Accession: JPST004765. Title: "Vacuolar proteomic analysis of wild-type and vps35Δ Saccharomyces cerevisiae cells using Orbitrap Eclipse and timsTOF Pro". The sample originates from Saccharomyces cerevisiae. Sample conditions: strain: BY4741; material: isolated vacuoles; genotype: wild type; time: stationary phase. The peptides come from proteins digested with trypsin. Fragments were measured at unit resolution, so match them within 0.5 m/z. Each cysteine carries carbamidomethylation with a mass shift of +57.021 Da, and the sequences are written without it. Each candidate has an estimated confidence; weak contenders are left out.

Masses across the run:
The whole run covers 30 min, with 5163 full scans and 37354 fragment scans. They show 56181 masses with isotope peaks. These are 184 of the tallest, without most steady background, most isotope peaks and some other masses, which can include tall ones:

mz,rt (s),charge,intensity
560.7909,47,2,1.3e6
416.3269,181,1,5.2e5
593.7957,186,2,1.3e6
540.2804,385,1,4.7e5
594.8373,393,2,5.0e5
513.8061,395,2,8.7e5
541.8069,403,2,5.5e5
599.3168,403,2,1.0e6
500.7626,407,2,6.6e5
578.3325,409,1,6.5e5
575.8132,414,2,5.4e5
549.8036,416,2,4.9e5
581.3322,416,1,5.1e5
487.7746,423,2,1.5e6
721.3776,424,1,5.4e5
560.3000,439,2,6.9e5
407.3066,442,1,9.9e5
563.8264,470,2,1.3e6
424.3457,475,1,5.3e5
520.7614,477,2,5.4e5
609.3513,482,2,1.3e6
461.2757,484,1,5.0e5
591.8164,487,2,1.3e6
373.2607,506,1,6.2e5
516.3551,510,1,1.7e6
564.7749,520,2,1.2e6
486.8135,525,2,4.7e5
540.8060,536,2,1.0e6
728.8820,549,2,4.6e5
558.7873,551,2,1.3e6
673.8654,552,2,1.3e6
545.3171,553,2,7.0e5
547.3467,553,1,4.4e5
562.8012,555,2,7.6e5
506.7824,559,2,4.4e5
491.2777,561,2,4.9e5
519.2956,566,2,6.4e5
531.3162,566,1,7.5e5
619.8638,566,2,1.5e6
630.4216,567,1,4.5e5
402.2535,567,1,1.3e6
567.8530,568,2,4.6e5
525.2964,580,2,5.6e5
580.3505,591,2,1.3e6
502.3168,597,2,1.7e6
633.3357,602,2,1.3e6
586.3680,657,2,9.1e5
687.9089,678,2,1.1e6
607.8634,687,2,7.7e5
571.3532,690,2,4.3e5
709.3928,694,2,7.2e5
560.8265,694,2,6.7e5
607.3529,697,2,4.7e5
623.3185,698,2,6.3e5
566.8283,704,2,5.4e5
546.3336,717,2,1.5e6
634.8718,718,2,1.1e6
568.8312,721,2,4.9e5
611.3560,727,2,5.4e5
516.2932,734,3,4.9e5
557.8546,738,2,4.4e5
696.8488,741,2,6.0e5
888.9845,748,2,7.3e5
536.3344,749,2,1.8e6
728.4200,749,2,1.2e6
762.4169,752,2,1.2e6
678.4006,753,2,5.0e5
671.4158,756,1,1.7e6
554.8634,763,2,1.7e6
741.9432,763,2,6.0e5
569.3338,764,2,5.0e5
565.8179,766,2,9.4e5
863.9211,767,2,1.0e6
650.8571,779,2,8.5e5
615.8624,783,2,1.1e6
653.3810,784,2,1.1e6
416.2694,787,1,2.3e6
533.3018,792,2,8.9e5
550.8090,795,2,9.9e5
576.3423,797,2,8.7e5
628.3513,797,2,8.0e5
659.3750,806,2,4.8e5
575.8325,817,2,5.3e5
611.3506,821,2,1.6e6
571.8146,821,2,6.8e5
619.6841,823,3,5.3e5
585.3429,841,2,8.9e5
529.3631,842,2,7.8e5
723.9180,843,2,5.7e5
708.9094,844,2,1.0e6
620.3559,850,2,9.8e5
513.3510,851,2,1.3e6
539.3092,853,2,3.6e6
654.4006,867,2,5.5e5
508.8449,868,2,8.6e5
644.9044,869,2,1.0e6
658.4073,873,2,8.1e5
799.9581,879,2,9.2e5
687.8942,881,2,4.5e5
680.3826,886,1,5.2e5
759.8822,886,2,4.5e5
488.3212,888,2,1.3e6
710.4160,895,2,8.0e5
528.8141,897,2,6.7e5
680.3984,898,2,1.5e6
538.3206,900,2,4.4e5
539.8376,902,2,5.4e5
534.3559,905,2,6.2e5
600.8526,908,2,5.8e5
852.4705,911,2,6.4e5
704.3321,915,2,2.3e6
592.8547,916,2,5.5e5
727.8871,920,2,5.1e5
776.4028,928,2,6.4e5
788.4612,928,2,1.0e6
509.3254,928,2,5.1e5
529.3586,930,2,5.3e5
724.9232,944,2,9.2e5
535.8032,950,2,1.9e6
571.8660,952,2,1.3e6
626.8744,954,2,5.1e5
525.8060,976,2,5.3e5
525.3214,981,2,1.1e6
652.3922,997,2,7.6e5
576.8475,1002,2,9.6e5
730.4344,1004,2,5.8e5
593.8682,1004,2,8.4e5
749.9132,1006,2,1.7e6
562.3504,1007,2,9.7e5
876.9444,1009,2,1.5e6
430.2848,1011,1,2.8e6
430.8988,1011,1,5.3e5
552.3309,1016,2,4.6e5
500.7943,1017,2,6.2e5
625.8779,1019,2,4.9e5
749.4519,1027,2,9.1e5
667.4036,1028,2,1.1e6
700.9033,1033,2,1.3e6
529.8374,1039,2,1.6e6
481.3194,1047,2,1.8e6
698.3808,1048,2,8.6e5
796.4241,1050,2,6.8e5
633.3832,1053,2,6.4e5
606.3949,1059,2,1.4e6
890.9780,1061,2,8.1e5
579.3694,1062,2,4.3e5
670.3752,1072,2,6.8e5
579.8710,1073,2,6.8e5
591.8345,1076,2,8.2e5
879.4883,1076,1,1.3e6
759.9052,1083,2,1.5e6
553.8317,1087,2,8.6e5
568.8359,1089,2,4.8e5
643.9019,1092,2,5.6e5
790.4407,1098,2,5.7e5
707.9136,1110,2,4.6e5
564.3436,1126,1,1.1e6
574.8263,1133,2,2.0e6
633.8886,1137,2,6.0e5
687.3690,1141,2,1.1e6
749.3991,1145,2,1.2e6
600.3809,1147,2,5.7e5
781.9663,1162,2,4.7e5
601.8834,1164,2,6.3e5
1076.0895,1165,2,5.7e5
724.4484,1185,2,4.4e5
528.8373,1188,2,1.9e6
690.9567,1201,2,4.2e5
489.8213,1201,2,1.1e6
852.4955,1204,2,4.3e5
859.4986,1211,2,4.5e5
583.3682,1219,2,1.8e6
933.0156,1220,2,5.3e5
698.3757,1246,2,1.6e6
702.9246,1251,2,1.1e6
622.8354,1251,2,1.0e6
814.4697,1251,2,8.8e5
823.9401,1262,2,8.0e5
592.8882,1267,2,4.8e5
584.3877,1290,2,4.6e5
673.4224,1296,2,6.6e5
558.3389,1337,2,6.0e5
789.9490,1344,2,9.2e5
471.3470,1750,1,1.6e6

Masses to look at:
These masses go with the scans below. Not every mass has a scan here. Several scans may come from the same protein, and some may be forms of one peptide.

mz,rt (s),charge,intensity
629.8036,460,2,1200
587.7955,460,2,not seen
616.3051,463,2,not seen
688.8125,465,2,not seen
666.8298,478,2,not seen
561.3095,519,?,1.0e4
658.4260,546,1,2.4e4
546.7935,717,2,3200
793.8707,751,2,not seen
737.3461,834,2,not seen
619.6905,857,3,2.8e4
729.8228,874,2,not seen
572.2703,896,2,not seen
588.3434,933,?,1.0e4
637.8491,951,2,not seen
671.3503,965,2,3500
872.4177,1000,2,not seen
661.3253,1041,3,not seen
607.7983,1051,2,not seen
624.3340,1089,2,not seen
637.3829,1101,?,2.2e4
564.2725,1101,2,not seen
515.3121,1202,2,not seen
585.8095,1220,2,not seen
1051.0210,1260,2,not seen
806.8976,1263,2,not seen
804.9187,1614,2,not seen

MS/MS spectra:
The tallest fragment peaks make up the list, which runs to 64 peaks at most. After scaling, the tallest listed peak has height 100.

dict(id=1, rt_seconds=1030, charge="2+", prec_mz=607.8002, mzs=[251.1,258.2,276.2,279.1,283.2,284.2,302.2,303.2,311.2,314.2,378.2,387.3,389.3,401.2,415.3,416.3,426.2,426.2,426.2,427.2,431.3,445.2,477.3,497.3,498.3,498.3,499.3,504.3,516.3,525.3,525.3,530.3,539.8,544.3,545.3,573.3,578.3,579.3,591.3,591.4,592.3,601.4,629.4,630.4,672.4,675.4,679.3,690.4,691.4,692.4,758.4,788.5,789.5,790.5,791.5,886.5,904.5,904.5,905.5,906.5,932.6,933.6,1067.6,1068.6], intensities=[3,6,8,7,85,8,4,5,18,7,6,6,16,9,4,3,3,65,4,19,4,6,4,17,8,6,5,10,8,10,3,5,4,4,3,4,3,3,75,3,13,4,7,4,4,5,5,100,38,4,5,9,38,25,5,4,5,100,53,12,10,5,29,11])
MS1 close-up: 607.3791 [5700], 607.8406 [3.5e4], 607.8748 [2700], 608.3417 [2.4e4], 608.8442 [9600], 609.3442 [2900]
Fragment matches: 258.2 is y2-H2O; 276.2 is y2; 283.2 is a2; 311.2 is b2; 389.3 is y3; 426.2 is b3; 497.3 is a4; 504.3 is y4; 525.3 is b4; 573.3 is y5-H2O; 591.3 is y5; 672.4 is y6-H2O; 690.4 is y6; 691.4 is y6 isotope; 789.5 is y7; 790.5 is y7 isotope; 886.5 is y8-H2O; 904.5 is y8; 905.5 is y8 isotope; 1067.6 is y9
Suggested sequence: FYDVVSDIEK
Reliability: confident, 99%
Protein: Hexokinase-1 (HXK1, P04806)

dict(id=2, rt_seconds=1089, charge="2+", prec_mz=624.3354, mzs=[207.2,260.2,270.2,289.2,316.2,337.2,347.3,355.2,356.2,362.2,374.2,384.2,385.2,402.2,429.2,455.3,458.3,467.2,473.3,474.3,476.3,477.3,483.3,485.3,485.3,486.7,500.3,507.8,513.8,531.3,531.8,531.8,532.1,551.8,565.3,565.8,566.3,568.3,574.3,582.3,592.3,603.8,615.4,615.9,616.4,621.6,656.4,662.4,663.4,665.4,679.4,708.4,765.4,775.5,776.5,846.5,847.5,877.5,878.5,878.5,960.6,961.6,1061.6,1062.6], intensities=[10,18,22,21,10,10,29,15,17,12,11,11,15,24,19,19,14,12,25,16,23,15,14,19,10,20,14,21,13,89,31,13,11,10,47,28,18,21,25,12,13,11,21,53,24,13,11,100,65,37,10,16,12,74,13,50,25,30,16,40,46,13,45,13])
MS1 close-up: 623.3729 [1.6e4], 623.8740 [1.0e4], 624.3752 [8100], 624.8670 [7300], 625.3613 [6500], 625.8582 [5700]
Fragment matches: 260.2 is a3; 270.2 is b3-H2O; 347.3 is y3; 374.2 is a4; 384.2 is b4-H2O; 385.2 is b4-NH3; 402.2 is b4; 455.3 is b5-H2O; 458.3 is y4-H2O; 473.3 is b5; 476.3 is y4; 531.3 is y9^2+; 568.3 is b6-H2O; 615.4 is parent-H2O^2+; 662.4 is y5; 775.5 is y6; 776.5 is y6 isotope; 846.5 is y7; 847.5 is y7 isotope; 960.6 is y8; 961.6 is y8 isotope; 1061.6 is y9; 1062.6 is y9 isotope
Suggested sequence: SVTNAIWEISK
Reliability: confident, 99%
Protein: Phosphoglucomutase 2 (PGM2, P37012)

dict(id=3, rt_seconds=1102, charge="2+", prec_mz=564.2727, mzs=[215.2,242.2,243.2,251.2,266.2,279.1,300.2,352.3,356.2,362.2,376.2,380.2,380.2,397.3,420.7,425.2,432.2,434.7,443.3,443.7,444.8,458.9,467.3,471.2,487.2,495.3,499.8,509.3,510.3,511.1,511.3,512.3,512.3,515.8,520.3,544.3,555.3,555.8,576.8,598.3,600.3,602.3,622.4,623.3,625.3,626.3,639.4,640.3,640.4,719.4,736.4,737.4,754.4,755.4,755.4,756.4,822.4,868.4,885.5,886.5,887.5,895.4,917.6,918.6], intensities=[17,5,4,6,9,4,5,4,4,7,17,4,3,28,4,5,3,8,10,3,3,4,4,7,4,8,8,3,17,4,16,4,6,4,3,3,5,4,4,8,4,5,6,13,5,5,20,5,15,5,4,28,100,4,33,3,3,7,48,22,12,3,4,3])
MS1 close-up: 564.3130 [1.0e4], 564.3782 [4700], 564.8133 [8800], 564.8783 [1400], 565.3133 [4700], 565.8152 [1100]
Fragment matches: 215.2 is a2; 242.2 is y2-H2O; 356.2 is b3-H2O; 380.2 is y3-NH3; 397.3 is y3; 443.3 is y7^2+; 471.2 is b4-H2O; 499.8 is y8^2+; 510.3 is y4; 600.3 is b5-H2O; 622.4 is y5-NH3; 639.4 is y5; 640.3 is y5 isotope; 736.4 is y6-H2O; 737.4 is y6-NH3; 754.4 is y6; 755.4 is y6 isotope; 885.5 is y7; 886.5 is y7 isotope
Suggested sequence: ELMDEIHQL
Reliability: confident, 99%
Protein: Hexokinase-1 (HXK1, P04806)

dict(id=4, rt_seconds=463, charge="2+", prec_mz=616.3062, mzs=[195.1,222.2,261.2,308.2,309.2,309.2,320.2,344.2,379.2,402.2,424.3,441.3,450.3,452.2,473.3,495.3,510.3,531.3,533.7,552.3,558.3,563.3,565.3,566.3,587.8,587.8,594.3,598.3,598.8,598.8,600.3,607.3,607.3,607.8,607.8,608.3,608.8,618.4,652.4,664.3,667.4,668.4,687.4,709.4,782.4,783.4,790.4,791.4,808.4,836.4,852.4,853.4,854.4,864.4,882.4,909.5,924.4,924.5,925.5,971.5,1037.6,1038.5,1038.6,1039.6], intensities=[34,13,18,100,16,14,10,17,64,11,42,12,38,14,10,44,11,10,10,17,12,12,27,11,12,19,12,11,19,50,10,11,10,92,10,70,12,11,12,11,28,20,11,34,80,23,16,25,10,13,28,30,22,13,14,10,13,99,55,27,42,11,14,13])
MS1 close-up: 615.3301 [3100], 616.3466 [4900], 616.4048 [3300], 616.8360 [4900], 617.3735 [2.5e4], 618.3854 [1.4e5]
Fragment matches: 195.1 is b2; 261.2 is y2; 308.2 is b3; 379.2 is b4; 424.3 is y3; 450.3 is b5; 565.3 is b6; 566.3 is b6 isotope; 587.8 is y11^2+; 594.3 is a7; 607.3 is parent-H2O^2+; 667.4 is y6; 709.4 is b8; 782.4 is y7; 783.4 is y7 isotope; 790.4 is b9-H2O; 808.4 is b9; 836.4 is y8-NH3; 853.4 is y8; 924.5 is y9; 925.5 is y9 isotope; 971.5 is b10; 1037.6 is y10; 1038.5 is y10 isotope
Suggested sequence: GHIAADGSVYNK
Reliability: confident, 99%
Protein: Hexokinase-1 (HXK1, P04806)

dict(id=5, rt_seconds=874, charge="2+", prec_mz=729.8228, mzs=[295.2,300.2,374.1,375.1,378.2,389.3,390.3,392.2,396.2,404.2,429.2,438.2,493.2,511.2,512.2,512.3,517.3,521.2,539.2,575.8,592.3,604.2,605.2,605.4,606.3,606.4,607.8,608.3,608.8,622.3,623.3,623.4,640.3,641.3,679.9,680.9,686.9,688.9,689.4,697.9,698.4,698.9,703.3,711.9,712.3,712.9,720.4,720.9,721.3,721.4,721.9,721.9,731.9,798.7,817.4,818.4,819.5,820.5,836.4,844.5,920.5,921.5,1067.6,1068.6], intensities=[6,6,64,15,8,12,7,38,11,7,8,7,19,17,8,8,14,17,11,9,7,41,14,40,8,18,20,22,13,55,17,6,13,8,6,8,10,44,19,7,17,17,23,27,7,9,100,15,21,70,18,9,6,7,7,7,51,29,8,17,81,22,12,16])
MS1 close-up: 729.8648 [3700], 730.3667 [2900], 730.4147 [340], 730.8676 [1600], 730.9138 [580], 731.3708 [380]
Fragment matches: 374.1 is b3-H2O; 375.1 is b3-H2O isotope; 389.3 is y3; 392.2 is b3; 511.2 is a4; 521.2 is b4-H2O; 539.2 is b4; 605.4 is y5; 606.3 is y5 isotope; 607.8 is y10^2+; 622.3 is b5-H2O; 623.3 is b5-H2O isotope; 640.3 is b5; 703.3 is y6-NH3; 720.4 is y6; 720.9 is parent-H2O^2+; 819.5 is y7; 820.5 is y7 isotope; 836.4 is b7-H2O; 920.5 is y8; 921.5 is y8 isotope; 1067.6 is y9
Suggested sequence: EDM(+15.99)FTVDSETLR
Reliability: confident, 99%
Protein: Hexokinase-1 (HXK1, P04806)

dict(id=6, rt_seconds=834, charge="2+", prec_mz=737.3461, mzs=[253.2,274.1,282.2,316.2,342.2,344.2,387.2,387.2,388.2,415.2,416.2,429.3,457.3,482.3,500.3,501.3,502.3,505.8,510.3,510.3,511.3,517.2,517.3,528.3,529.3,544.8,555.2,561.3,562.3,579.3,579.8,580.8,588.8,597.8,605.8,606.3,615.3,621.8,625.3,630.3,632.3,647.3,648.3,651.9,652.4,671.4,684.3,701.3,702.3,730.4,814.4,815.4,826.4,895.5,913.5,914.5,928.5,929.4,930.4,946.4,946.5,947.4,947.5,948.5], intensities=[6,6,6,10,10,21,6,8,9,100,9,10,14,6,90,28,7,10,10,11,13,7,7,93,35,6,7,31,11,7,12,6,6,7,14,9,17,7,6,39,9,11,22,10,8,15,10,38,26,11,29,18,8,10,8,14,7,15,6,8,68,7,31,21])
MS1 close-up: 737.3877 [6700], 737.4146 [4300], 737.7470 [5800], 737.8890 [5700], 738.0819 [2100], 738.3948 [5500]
Fragment matches: 282.2 is b3-H2O; 387.2 is a4; 415.2 is b4; 416.2 is b4 isotope; 500.3 is a5; 510.3 is b5-H2O; 528.3 is b5; 529.3 is b5 isotope; 561.3 is y5; 562.3 is y5 isotope; 625.3 is b6; 630.3 is y6-H2O; 648.3 is y6; 826.4 is b8; 895.5 is b9-H2O; 913.5 is b9; 928.5 is y9-H2O; 929.4 is y9-NH3; 930.4 is y9-NH3 isotope; 946.5 is y9; 947.4 is y9 isotope
Suggested sequence: LADDIPSNSPM(+15.99)AIN
Reliability: probable, 85%
Protein: Hexokinase-1 (HXK1, P04806)

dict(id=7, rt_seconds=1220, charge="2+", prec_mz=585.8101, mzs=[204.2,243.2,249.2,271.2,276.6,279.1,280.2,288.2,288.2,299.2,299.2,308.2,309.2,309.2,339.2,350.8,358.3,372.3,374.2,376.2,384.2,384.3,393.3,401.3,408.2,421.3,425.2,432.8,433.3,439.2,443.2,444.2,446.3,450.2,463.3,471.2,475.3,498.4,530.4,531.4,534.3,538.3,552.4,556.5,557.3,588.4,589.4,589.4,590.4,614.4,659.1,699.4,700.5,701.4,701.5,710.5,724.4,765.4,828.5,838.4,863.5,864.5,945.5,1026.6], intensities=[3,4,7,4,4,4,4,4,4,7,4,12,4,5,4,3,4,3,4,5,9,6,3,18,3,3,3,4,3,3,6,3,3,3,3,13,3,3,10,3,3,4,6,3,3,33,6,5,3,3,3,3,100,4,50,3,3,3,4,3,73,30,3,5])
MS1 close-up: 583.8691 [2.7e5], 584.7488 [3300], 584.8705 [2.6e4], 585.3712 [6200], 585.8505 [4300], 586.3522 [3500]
Fragment matches: 271.2 is y2-NH3; 288.2 is y2; 308.2 is b3; 384.2 is y3-NH3; 401.3 is y3; 443.2 is a4; 471.2 is b4; 530.4 is y4; 531.4 is y4 isotope; 700.5 is y6; 701.4 is y6 isotope; 863.5 is y7; 864.5 is y7 isotope; 1026.6 is y8
Suggested sequence: SGYYLGELLR
Reliability: likely, 70%
Not ruled out: SGYYLGEILR (unlikely, 30%)
Protein: Hexokinase-1 (HXK1, P04806) (or a close relative)

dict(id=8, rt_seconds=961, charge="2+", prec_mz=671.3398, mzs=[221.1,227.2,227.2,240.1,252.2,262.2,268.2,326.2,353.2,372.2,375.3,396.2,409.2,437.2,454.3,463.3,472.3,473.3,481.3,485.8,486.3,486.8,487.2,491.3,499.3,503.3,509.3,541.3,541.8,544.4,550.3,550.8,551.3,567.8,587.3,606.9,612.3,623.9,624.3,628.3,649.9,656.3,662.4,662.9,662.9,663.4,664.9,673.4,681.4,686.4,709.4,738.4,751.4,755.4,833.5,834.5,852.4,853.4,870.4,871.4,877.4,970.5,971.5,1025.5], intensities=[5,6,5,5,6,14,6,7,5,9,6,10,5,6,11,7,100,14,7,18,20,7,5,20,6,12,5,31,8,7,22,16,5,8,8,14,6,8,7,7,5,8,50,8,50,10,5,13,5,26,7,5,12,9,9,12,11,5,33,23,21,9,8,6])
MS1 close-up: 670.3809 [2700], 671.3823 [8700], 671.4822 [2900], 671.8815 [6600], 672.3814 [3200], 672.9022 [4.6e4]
Fragment matches: 262.2 is y2; 372.2 is b3; 375.3 is y3; 454.3 is y4-H2O; 472.3 is y4; 473.3 is y4 isotope; 481.3 is a4; 485.8 is y8^2+; 491.3 is b4-H2O; 509.3 is b4; 550.3 is y9^2+; 587.3 is y5; 606.9 is y10^2+; 628.3 is a5; 656.3 is b5; 662.4 is parent-H2O^2+; 686.4 is y6; 755.4 is b6; 833.5 is y7; 852.4 is b7-H2O; 853.4 is b7-H2O isotope; 870.4 is b7; 871.4 is b7 isotope; 970.5 is y8
Suggested sequence: EIEHFVDPLDK
Reliability: confident, 99%
Protein: Glycine--tRNA ligase 1, mitochondrial (GRS1, P38088)

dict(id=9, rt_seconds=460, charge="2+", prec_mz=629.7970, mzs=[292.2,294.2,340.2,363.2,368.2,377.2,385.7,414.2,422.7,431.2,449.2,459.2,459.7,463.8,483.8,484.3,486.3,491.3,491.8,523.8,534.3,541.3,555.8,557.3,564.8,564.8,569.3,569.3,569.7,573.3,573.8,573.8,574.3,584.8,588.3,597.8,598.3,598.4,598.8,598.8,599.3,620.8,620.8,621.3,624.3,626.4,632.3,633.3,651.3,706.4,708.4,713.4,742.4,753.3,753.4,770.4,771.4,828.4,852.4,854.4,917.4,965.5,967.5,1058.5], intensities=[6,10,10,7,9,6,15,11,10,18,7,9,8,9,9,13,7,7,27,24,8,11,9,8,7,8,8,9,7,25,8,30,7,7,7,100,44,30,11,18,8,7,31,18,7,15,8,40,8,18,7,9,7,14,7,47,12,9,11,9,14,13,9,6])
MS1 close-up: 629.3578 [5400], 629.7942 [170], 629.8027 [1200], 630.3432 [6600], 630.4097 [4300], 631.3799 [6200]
Fragment matches: 294.2 is y2; 385.7 is y6^2+; 414.2 is y3-NH3; 431.2 is y3; 459.2 is y7^2+; 523.8 is y8^2+; 573.3 is y9^2+; 598.4 is a5; 620.8 is parent-H2O^2+; 626.4 is b5; 633.3 is y5; 713.4 is b6; 753.3 is y6-NH3; 770.4 is y6; 771.4 is y6 isotope; 828.4 is b7; 917.4 is y7; 965.5 is b8
Suggested sequence: IVEFHSDHM(+15.99)K
Reliability: confident, 99%
Protein: Pyruvate decarboxylase isozyme 1 (PDC1, P06169)

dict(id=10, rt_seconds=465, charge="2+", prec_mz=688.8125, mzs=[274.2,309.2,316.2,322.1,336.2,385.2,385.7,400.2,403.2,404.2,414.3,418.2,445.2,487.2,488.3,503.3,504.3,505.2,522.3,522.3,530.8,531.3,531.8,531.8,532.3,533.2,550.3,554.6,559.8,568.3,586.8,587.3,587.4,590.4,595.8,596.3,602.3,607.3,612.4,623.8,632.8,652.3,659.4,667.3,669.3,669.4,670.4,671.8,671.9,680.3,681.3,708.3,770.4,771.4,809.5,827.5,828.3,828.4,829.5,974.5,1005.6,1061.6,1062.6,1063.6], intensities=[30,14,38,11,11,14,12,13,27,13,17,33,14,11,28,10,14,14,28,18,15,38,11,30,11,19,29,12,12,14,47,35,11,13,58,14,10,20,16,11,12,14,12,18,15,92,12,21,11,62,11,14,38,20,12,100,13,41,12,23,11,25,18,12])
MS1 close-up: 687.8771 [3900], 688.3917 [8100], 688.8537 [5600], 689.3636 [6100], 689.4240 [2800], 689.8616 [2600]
Fragment matches: 274.2 is y2; 316.2 is b3; 385.2 is b4-H2O; 385.7 is y7^2+; 403.2 is b4; 414.3 is y8^2+; 522.3 is a5; 531.3 is y10^2+; 550.3 is b5; 595.8 is y11^2+; 607.3 is b6; 612.4 is y5; 652.3 is y6-NH3; 669.4 is y6; 670.4 is y6 isotope; 708.3 is b7; 770.4 is y7; 771.4 is y7 isotope; 809.5 is y8-H2O; 827.5 is y8; 828.3 is y8 isotope; 974.5 is y9; 1061.6 is y10; 1062.6 is y10 isotope
Suggested sequence: GEESFGTGSNHVR
Reliability: confident, 99%
Protein: Phosphoglucomutase 2 (PGM2, P37012)

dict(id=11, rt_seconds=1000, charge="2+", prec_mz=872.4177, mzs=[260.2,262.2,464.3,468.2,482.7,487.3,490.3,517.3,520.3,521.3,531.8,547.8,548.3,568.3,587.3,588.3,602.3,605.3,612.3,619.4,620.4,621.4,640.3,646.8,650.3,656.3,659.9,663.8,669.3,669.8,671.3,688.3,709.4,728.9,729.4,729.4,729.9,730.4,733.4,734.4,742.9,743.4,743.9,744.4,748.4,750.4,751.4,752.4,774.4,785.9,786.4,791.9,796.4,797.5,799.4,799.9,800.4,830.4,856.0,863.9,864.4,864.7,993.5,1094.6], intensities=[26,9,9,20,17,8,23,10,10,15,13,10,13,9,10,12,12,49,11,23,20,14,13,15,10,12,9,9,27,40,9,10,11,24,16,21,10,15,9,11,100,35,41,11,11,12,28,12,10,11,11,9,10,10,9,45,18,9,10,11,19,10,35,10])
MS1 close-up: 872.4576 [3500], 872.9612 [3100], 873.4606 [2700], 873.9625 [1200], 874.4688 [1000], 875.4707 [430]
Fragment matches: 260.2 is y2; 490.3 is b4; 521.3 is y4; 602.3 is b5-NH3; 619.4 is b5; 650.3 is y5; 733.4 is y6-H2O; 734.4 is y6-NH3; 742.9 is b12^2+; 751.4 is y6; 752.4 is y6 isotope; 830.4 is b7; 993.5 is b8; 1094.6 is b9
Suggested sequence: VFKDEPNYTENFIQ
Reliability: confident, 99%
Protein: Phosphoglucomutase 2 (PGM2, P37012)

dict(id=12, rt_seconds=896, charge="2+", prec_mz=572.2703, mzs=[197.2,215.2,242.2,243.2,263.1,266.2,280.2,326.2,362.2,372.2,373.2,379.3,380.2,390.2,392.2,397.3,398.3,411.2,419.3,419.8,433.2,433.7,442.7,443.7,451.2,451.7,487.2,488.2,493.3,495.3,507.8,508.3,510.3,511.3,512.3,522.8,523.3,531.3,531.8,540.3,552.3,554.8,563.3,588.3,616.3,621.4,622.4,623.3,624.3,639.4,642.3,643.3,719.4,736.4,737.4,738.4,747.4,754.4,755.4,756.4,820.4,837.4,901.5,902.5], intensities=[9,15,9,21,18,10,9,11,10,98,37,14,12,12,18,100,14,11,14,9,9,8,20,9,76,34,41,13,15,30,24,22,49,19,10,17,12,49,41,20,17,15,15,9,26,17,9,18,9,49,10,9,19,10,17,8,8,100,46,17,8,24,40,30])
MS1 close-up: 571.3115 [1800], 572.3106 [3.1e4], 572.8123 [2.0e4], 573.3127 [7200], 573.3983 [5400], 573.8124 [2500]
Relative to scan 3, the neutral mass is about 16.00 Da heavier. The peaks in common include scan 3's y3, y4, y5 and y6. Shifted by that mass, divided by the ion's charge: that scan's y7 to 901.5, y7^2+ to 451.2, y8^2+ to 507.8.
Fragment matches: 215.2 is a2; 242.2 is y2-H2O; 243.2 is b2; 362.2 is a3; 372.2 is b3-H2O; 379.3 is y3-H2O; 390.2 is b3; 397.3 is y3; 398.3 is y3 isotope; 451.2 is y7^2+; 487.2 is b4-H2O; 488.2 is b4-H2O isotope; 493.3 is y4-NH3; 507.8 is y8^2+; 510.3 is y4; 511.3 is y4 isotope; 563.3 is parent-H2O^2+; 616.3 is b5-H2O; 621.4 is y5-H2O; 639.4 is y5; 736.4 is y6-H2O; 737.4 is y6-NH3; 738.4 is y6-NH3 isotope; 747.4 is b6; 754.4 is y6; 755.4 is y6 isotope; 901.5 is y7
Suggested sequence: ELM(+15.99)DEIHQL
Reliability: confident, 99%
Protein: Hexokinase-1 (HXK1, P04806)

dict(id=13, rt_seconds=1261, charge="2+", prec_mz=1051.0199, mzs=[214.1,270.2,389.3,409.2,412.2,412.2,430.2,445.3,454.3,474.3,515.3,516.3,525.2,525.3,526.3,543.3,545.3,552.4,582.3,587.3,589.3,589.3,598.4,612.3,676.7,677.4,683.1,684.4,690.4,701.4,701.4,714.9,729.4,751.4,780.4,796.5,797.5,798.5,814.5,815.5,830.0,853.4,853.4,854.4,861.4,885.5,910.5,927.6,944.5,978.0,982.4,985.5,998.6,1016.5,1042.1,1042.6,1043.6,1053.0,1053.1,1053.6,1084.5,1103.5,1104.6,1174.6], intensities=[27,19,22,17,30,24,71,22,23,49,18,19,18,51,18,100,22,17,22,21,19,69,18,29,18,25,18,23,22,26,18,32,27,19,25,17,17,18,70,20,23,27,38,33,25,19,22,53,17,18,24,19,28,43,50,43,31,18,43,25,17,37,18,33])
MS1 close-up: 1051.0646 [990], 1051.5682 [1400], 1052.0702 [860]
Fragment matches: 474.3 is y4; 515.3 is a5; 525.3 is b5-H2O; 543.3 is b5; 552.4 is y9^2+; 582.3 is b6-H2O; 589.3 is y5; 684.4 is b7-NH3; 690.4 is y6; 701.4 is b7; 751.4 is y13^2+; 796.5 is b8-H2O; 797.5 is b8-NH3; 814.5 is b8; 815.5 is b8 isotope; 853.4 is y7; 910.5 is b9-NH3; 927.6 is b9; 998.6 is b10; 1016.5 is y8; 1042.1 is parent-H2O^2+; 1103.5 is y9; 1104.6 is y9 isotope; 1174.6 is y10
Suggested sequence: INDTVGTLIASYYTDPETK
Reliability: confident, 99%
Protein: Hexokinase-1 (HXK1, P04806)

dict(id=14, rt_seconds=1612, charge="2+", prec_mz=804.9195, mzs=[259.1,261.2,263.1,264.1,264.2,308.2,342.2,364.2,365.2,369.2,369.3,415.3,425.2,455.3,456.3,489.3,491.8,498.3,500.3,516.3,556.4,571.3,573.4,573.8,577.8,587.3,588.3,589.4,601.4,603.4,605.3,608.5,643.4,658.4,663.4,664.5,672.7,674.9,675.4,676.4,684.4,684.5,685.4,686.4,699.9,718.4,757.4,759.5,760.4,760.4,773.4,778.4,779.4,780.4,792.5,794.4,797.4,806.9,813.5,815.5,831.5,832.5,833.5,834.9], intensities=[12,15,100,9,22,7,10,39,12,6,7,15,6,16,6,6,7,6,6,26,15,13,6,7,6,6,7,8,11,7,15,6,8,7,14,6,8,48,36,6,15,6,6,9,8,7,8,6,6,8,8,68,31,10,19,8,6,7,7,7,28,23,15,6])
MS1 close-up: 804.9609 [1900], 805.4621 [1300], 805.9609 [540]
Fragment matches: 263.1 is y2; 342.2 is b3; 364.2 is y3; 365.2 is y3 isotope; 455.3 is b4; 456.3 is b4 isotope; 556.4 is b5; 663.4 is y6-H2O; 664.5 is y6-H2O isotope; 684.4 is b6; 760.4 is y7-H2O; 778.4 is y7; 779.4 is y7 isotope; 813.5 is b7-H2O; 831.5 is b7
Suggested sequence: LIDLTQFPAFVTPM(+15.99)
Reliability: confident, 99%
Protein: Pyruvate decarboxylase isozyme 1 (PDC1, P06169)

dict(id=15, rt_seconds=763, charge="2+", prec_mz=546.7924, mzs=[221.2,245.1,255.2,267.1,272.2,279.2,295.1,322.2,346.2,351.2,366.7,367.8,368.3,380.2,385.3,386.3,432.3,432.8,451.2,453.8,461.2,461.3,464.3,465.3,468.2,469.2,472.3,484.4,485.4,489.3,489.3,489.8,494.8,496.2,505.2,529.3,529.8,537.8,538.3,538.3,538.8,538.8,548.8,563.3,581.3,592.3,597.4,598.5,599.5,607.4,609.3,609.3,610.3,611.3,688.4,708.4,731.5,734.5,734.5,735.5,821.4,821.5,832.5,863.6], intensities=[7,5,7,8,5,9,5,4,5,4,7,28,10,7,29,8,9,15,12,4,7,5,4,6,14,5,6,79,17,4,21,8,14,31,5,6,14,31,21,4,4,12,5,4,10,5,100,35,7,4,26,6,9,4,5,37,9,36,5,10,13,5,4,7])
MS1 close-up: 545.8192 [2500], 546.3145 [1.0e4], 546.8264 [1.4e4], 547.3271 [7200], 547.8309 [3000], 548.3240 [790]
Fragment matches: 255.2 is y2-NH3; 272.2 is y2; 367.8 is y6^2+; 385.3 is y3; 386.3 is y3 isotope; 432.3 is y7^2+; 468.2 is a4; 484.4 is y4; 485.4 is y4 isotope; 489.3 is y8^2+; 496.2 is b4; 537.8 is parent-H2O^2+; 581.3 is a5; 592.3 is b5-NH3; 597.4 is y5; 598.5 is y5 isotope; 609.3 is b5; 708.4 is b6; 734.5 is y6; 821.4 is b7; 863.6 is y7
Suggested sequence: DNEHLVLPR
Reliability: confident, 99%
Protein: Hexokinase-1 (HXK1, P04806)

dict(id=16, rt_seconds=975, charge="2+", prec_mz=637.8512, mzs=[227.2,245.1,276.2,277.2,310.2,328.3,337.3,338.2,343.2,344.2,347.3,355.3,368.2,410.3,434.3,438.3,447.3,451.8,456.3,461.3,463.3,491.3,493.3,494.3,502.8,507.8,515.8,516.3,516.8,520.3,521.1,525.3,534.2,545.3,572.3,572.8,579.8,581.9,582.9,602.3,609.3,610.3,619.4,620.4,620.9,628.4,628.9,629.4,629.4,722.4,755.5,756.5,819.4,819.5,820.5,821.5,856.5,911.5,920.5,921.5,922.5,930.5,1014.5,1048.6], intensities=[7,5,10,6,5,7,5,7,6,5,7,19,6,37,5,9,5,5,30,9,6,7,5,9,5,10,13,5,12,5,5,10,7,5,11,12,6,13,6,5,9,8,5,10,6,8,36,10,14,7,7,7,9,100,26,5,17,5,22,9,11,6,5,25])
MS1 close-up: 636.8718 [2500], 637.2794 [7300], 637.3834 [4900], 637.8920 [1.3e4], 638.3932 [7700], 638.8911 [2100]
Fragment matches: 227.2 is b2; 337.3 is b3-H2O; 338.2 is b3-NH3; 347.3 is y3; 355.3 is b3; 410.3 is y7^2+; 438.3 is b4-H2O; 456.3 is b4; 494.3 is y4; 515.8 is y9-H2O^2+; 572.3 is y10-H2O^2+; 609.3 is y5; 628.9 is parent-H2O^2+; 722.4 is y6; 819.5 is y7; 820.5 is y7 isotope; 911.5 is b8-NH3; 920.5 is y8; 921.5 is y8 isotope; 1048.6 is y9
Suggested sequence: LLQTPIDM(+15.99)SLK
Reliability: confident, 99%
Protein: Pyruvate decarboxylase isozyme 1 (PDC1, P06169)

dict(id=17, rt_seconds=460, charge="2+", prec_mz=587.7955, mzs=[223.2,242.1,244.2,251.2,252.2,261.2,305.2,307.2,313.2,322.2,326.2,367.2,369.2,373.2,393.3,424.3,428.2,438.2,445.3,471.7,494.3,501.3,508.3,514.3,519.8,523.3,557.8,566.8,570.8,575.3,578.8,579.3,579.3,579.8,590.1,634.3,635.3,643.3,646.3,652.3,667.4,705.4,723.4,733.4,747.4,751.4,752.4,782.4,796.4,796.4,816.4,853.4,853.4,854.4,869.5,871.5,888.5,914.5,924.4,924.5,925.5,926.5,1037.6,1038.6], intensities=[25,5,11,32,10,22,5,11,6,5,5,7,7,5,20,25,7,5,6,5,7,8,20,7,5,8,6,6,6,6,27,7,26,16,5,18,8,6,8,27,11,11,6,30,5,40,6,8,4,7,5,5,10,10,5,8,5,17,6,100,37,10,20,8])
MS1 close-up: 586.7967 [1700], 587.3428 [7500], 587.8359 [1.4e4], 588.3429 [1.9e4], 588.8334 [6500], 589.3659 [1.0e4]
Relative to scan 4, the neutral mass is about 57.02 Da lighter. Recurring here: scan 4's y2, y3, y6, y7, y8, y9 and y10. Shifted by that mass: that scan's b3 to 251.2 (b2 here), b4 to 322.2 (b3 here), b5 to 393.3 (b4 here), b6 to 508.3 (b5 here), b8 to 652.3 (b7 here).
Fragment matches: 223.2 is a2; 244.2 is y2-NH3; 251.2 is b2; 261.2 is y2; 322.2 is b3; 393.3 is b4; 424.3 is y3; 508.3 is b5; 523.3 is y4; 578.8 is parent-H2O^2+; 634.3 is b7-H2O; 635.3 is b7-H2O isotope; 652.3 is b7; 667.4 is y6; 723.4 is a8; 733.4 is b8-H2O; 751.4 is b8; 752.4 is b8 isotope; 782.4 is y7; 853.4 is y8; 914.5 is b9; 924.5 is y9; 925.5 is y9 isotope; 1037.6 is y10; 1038.6 is y10 isotope
Suggested sequence: HIAADGSVYNK
Reliability: confident, 99%
Protein: Hexokinase-1 (HXK1, P04806)

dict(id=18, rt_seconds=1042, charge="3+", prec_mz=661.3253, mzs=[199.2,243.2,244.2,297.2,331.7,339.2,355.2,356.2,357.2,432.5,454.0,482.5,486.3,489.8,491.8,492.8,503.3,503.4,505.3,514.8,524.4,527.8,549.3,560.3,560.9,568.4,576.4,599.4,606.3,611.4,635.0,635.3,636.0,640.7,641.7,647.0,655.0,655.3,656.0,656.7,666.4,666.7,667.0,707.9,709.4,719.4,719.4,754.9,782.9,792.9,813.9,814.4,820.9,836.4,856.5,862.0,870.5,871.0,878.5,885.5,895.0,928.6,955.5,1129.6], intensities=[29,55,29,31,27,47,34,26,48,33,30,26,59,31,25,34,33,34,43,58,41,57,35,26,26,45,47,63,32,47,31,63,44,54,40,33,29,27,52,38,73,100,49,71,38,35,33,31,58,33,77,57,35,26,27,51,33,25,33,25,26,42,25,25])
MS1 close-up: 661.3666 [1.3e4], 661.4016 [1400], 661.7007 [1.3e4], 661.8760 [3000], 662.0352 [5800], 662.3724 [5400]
Fragment matches: 243.2 is b3; 339.2 is b4-H2O; 357.2 is b4; 486.3 is b5; 599.4 is b6; 635.3 is y12^2+; 655.3 is parent-H2O^3+; 667.0 is b14^2+; 862.0 is b17^2+; 870.5 is y16^2+
Suggested sequence: GNANELNAAYAADGYARIK
Reliability: probable, 95%
Protein: Pyruvate decarboxylase isozyme 1 (PDC1, P06169) (or a close relative)

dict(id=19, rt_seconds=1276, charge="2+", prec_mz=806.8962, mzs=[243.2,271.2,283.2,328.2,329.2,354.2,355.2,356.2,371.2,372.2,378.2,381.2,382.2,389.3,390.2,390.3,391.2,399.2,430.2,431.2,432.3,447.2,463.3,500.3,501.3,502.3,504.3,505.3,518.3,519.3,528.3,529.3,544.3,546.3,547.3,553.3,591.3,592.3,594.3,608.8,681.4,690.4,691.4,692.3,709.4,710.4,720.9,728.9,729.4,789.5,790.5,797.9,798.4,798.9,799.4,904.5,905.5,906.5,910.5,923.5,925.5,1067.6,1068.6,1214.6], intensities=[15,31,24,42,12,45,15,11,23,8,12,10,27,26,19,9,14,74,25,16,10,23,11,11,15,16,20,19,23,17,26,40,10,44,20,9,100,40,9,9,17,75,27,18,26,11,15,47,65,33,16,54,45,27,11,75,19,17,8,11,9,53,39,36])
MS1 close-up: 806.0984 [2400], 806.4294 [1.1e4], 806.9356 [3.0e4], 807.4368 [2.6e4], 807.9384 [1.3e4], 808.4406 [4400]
Relative to scan 1, this peptide measures about 398.19 Da heavier. The peaks in common include that scan's y3, y4, y5, y6, y7, y8 and y9. Shifted by that mass: scan 1's b2 to 709.4 (b7 here), b4 to 923.5 (b9 here).
Fragment matches: 243.2 is a3; 271.2 is b3; 328.2 is b4; 371.2 is a5 or y3-H2O; 381.2 is b5-H2O; 382.2 is b5-NH3; 389.3 is y3; 399.2 is b5; 504.3 is y4; 518.3 is a6; 528.3 is b6-H2O; 529.3 is b6-NH3; 546.3 is b6; 547.3 is b6 isotope; 591.3 is y5; 592.3 is y5 isotope; 681.4 is a7; 690.4 is y6; 709.4 is b7; 710.4 is b7 isotope; 728.9 is y13^2+; 789.5 is y7; 790.5 is y7 isotope; 797.9 is parent-H2O^2+; 904.5 is y8; 905.5 is y8 isotope; 923.5 is b9; 1067.6 is y9; 1068.6 is y9 isotope; 1214.6 is y10
Suggested sequence: GVNGAFYDVVSDIEK
Reliability: confident, 99%
Protein: Hexokinase-1 (HXK1, P04806)

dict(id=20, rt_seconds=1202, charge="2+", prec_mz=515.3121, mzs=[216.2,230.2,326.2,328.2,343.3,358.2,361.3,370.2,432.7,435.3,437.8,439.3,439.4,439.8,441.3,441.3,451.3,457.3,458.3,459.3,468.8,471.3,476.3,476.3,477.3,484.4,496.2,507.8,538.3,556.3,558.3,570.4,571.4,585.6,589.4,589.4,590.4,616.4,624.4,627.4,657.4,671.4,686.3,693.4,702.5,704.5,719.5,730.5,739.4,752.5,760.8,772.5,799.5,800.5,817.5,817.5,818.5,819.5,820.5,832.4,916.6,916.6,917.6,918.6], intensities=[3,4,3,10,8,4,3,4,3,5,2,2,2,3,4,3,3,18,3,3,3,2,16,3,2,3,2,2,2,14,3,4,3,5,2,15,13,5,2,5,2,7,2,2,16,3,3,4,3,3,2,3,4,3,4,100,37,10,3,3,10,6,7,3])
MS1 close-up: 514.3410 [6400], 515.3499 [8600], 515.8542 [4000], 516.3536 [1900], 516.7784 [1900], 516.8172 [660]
Fragment matches: 328.2 is b3; 361.3 is y3; 441.3 is b4; 476.3 is y4; 589.4 is y5; 702.5 is y6; 799.5 is y7-H2O; 817.5 is y7; 818.5 is y7 isotope; 916.6 is y8
Suggested sequence: LVDIIDITK
Reliability: confident, 99%
Protein: Phosphoglucomutase 2 (PGM2, P37012)

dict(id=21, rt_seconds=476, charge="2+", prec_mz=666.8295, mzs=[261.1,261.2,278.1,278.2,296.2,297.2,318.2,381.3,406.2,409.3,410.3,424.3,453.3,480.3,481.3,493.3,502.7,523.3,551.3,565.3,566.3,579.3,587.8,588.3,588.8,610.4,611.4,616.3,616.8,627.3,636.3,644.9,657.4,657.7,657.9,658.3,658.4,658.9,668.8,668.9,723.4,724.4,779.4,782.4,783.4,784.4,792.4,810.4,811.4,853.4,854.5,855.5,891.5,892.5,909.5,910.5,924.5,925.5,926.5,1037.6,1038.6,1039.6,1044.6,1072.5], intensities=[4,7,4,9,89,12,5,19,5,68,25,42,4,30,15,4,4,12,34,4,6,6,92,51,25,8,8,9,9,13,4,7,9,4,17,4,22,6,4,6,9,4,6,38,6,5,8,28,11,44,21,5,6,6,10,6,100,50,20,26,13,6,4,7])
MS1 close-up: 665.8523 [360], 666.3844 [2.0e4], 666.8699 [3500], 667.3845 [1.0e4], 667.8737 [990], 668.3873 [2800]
Relative to scan 4, the neutral mass is about 101.05 Da heavier. The peaks in common include that scan's y2, y3, y7, y8, y9, y10 and y11^2+. Shifted by that mass: scan 4's b2 to 296.2 (b3 here), b3 to 409.3 (b4 here), b4 to 480.3 (b5 here), b5 to 551.3 (b6 here), b8 to 810.4 (b9 here).
Fragment matches: 261.2 is y2; 278.2 is b3-H2O; 296.2 is b3; 381.3 is a4; 406.2 is y3-H2O; 409.3 is b4; 410.3 is b4 isotope; 424.3 is y3; 480.3 is b5; 523.3 is y4; 551.3 is b6; 587.8 is y11^2+; 610.4 is y5; 616.3 is y12^2+; 657.9 is parent-H2O^2+; 723.4 is b8; 724.4 is b8 isotope; 782.4 is y7; 783.4 is y7 isotope; 792.4 is b9-H2O; 810.4 is b9; 811.4 is b9 isotope; 853.4 is y8; 854.5 is y8 isotope; 891.5 is b10-H2O; 909.5 is b10; 910.5 is b10 isotope; 924.5 is y9; 925.5 is y9 isotope; 1037.6 is y10; 1038.6 is y10 isotope; 1044.6 is a11; 1072.5 is b11
Suggested sequence: TGHIAADGSVYNK
Reliability: confident, 99%
Protein: Hexokinase-1 (HXK1, P04806)

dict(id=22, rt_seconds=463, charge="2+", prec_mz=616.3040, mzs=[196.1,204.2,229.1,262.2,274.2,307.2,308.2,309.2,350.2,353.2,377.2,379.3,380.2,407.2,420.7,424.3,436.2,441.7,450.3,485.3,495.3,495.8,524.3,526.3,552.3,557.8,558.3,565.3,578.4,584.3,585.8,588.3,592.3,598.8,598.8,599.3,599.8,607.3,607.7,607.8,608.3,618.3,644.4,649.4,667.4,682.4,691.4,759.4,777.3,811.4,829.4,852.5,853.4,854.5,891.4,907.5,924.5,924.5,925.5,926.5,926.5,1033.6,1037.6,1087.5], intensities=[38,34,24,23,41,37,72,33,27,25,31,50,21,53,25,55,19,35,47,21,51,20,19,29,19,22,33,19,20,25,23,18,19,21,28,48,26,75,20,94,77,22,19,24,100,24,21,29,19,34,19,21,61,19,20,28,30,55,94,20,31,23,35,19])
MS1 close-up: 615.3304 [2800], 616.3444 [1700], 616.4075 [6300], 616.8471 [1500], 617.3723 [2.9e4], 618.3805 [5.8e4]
The same precursor as scan 4 and at about the same time. Shared peaks include scan 4's b4, b5, b6, y3, y6, y8, y9 and y10.
Fragment matches: 308.2 is b3; 379.3 is b4; 424.3 is y3; 450.3 is b5; 565.3 is b6; 607.3 is parent-H2O^2+; 649.4 is y6-H2O; 667.4 is y6; 691.4 is b8-H2O; 853.4 is y8; 854.5 is y8 isotope; 907.5 is y9-NH3; 924.5 is y9; 1037.6 is y10
Suggested sequence: GHIAADGSVYNK
Reliability: confident, 99%
Protein: Hexokinase-1 (HXK1, P04806)

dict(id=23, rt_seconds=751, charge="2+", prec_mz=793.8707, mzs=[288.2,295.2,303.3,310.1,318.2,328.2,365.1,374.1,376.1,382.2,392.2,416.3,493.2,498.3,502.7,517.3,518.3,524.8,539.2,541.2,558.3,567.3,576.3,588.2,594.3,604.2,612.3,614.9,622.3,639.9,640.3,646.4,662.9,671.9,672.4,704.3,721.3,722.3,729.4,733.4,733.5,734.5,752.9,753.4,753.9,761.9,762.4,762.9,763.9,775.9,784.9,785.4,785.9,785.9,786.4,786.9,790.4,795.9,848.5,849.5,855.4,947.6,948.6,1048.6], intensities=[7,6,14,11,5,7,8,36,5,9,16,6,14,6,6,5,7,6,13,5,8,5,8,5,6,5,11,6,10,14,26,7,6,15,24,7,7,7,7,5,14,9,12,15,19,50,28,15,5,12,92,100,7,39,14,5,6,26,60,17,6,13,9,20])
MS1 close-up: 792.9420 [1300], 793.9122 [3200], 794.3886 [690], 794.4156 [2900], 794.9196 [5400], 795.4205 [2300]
Against scan 5, the neutral mass is about 128.10 Da heavier. The peaks in common include that scan's b3, b4 and b5. Moved by the same mass: that scan's y3 to 517.3 (y4 here), y5 to 733.5 (y6 here), y6 to 848.5 (y7 here), y7 to 947.6 (y8 here), y8 to 1048.6 (y9 here).
Fragment matches: 303.3 is y2; 374.1 is b3-H2O; 392.2 is b3; 416.3 is y3; 517.3 is y4; 524.8 is y9^2+; 539.2 is b4; 612.3 is a5; 622.3 is b5-H2O; 640.3 is b5; 646.4 is y5; 671.9 is y11^2+; 721.3 is b6-H2O; 729.4 is y12^2+; 733.5 is y6; 734.5 is y6 isotope; 784.9 is parent-H2O^2+; 848.5 is y7; 849.5 is y7 isotope; 947.6 is y8; 948.6 is y8 isotope; 1048.6 is y9
Suggested sequence: EDM(+15.99)FTVDSETLRK
Reliability: confident, 99%
Protein: Hexokinase-1 (HXK1, P04806)

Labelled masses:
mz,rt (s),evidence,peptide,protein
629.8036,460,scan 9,IVEFHSDHM(+15.99)K,PDC1
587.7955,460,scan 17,HIAADGSVYNK,HXK1
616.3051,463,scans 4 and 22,GHIAADGSVYNK,HXK1
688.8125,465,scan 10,GEESFGTGSNHVR,PGM2
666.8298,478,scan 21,TGHIAADGSVYNK,HXK1
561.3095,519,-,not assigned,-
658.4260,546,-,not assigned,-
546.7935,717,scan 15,DNEHLVLPR,HXK1
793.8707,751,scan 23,EDM(+15.99)FTVDSETLRK,HXK1
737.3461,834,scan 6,LADDIPSNSPM(+15.99)AIN,HXK1
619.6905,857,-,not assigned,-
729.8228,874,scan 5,EDM(+15.99)FTVDSETLR,HXK1
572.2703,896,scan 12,ELM(+15.99)DEIHQL,HXK1
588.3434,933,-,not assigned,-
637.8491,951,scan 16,LLQTPIDM(+15.99)SLK,PDC1
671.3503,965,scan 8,EIEHFVDPLDK,GRS1
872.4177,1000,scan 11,VFKDEPNYTENFIQ,PGM2
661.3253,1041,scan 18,GNANELNAAYAADGYARIK,PDC1 (or a close relative)
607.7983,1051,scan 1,FYDVVSDIEK,HXK1
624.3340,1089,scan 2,SVTNAIWEISK,PGM2
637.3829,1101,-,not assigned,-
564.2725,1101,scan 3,ELMDEIHQL,HXK1
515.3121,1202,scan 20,LVDIIDITK,PGM2
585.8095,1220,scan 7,SGYYLGELLR (I or L uncertain),HXK1 (or a close relative)
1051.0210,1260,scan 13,INDTVGTLIASYYTDPETK,HXK1
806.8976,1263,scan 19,GVNGAFYDVVSDIEK,HXK1
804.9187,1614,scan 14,LIDLTQFPAFVTPM(+15.99),PDC1

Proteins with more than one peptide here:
- Scans 1, 3, 4, 5, 6, 7, 12, 13, 15, 17, 19, 21, 22 and 23: 12 peptides of Hexokinase-1 (HXK1, P04806). These scans cover residues 22-43, 209-227, 235-249, 254-267, 274-282, 306-315 and 411-423 of its 485 residues. 1 of the peptides could also come from a close relative.
- Scans 2, 10, 11 and 20: 4 peptides of Phosphoglucomutase 2 (PGM2, P37012). These scans cover residues 29-42, 144-154, 183-191 and 377-389 of its 569 residues.
- Scans 9, 14, 16 and 18: 4 peptides of Pyruvate decarboxylase isozyme 1 (PDC1, P06169). These scans cover residues 47-65, 180-190, 234-247 and 306-315 of its 563 residues. 1 of the peptides could also come from a close relative.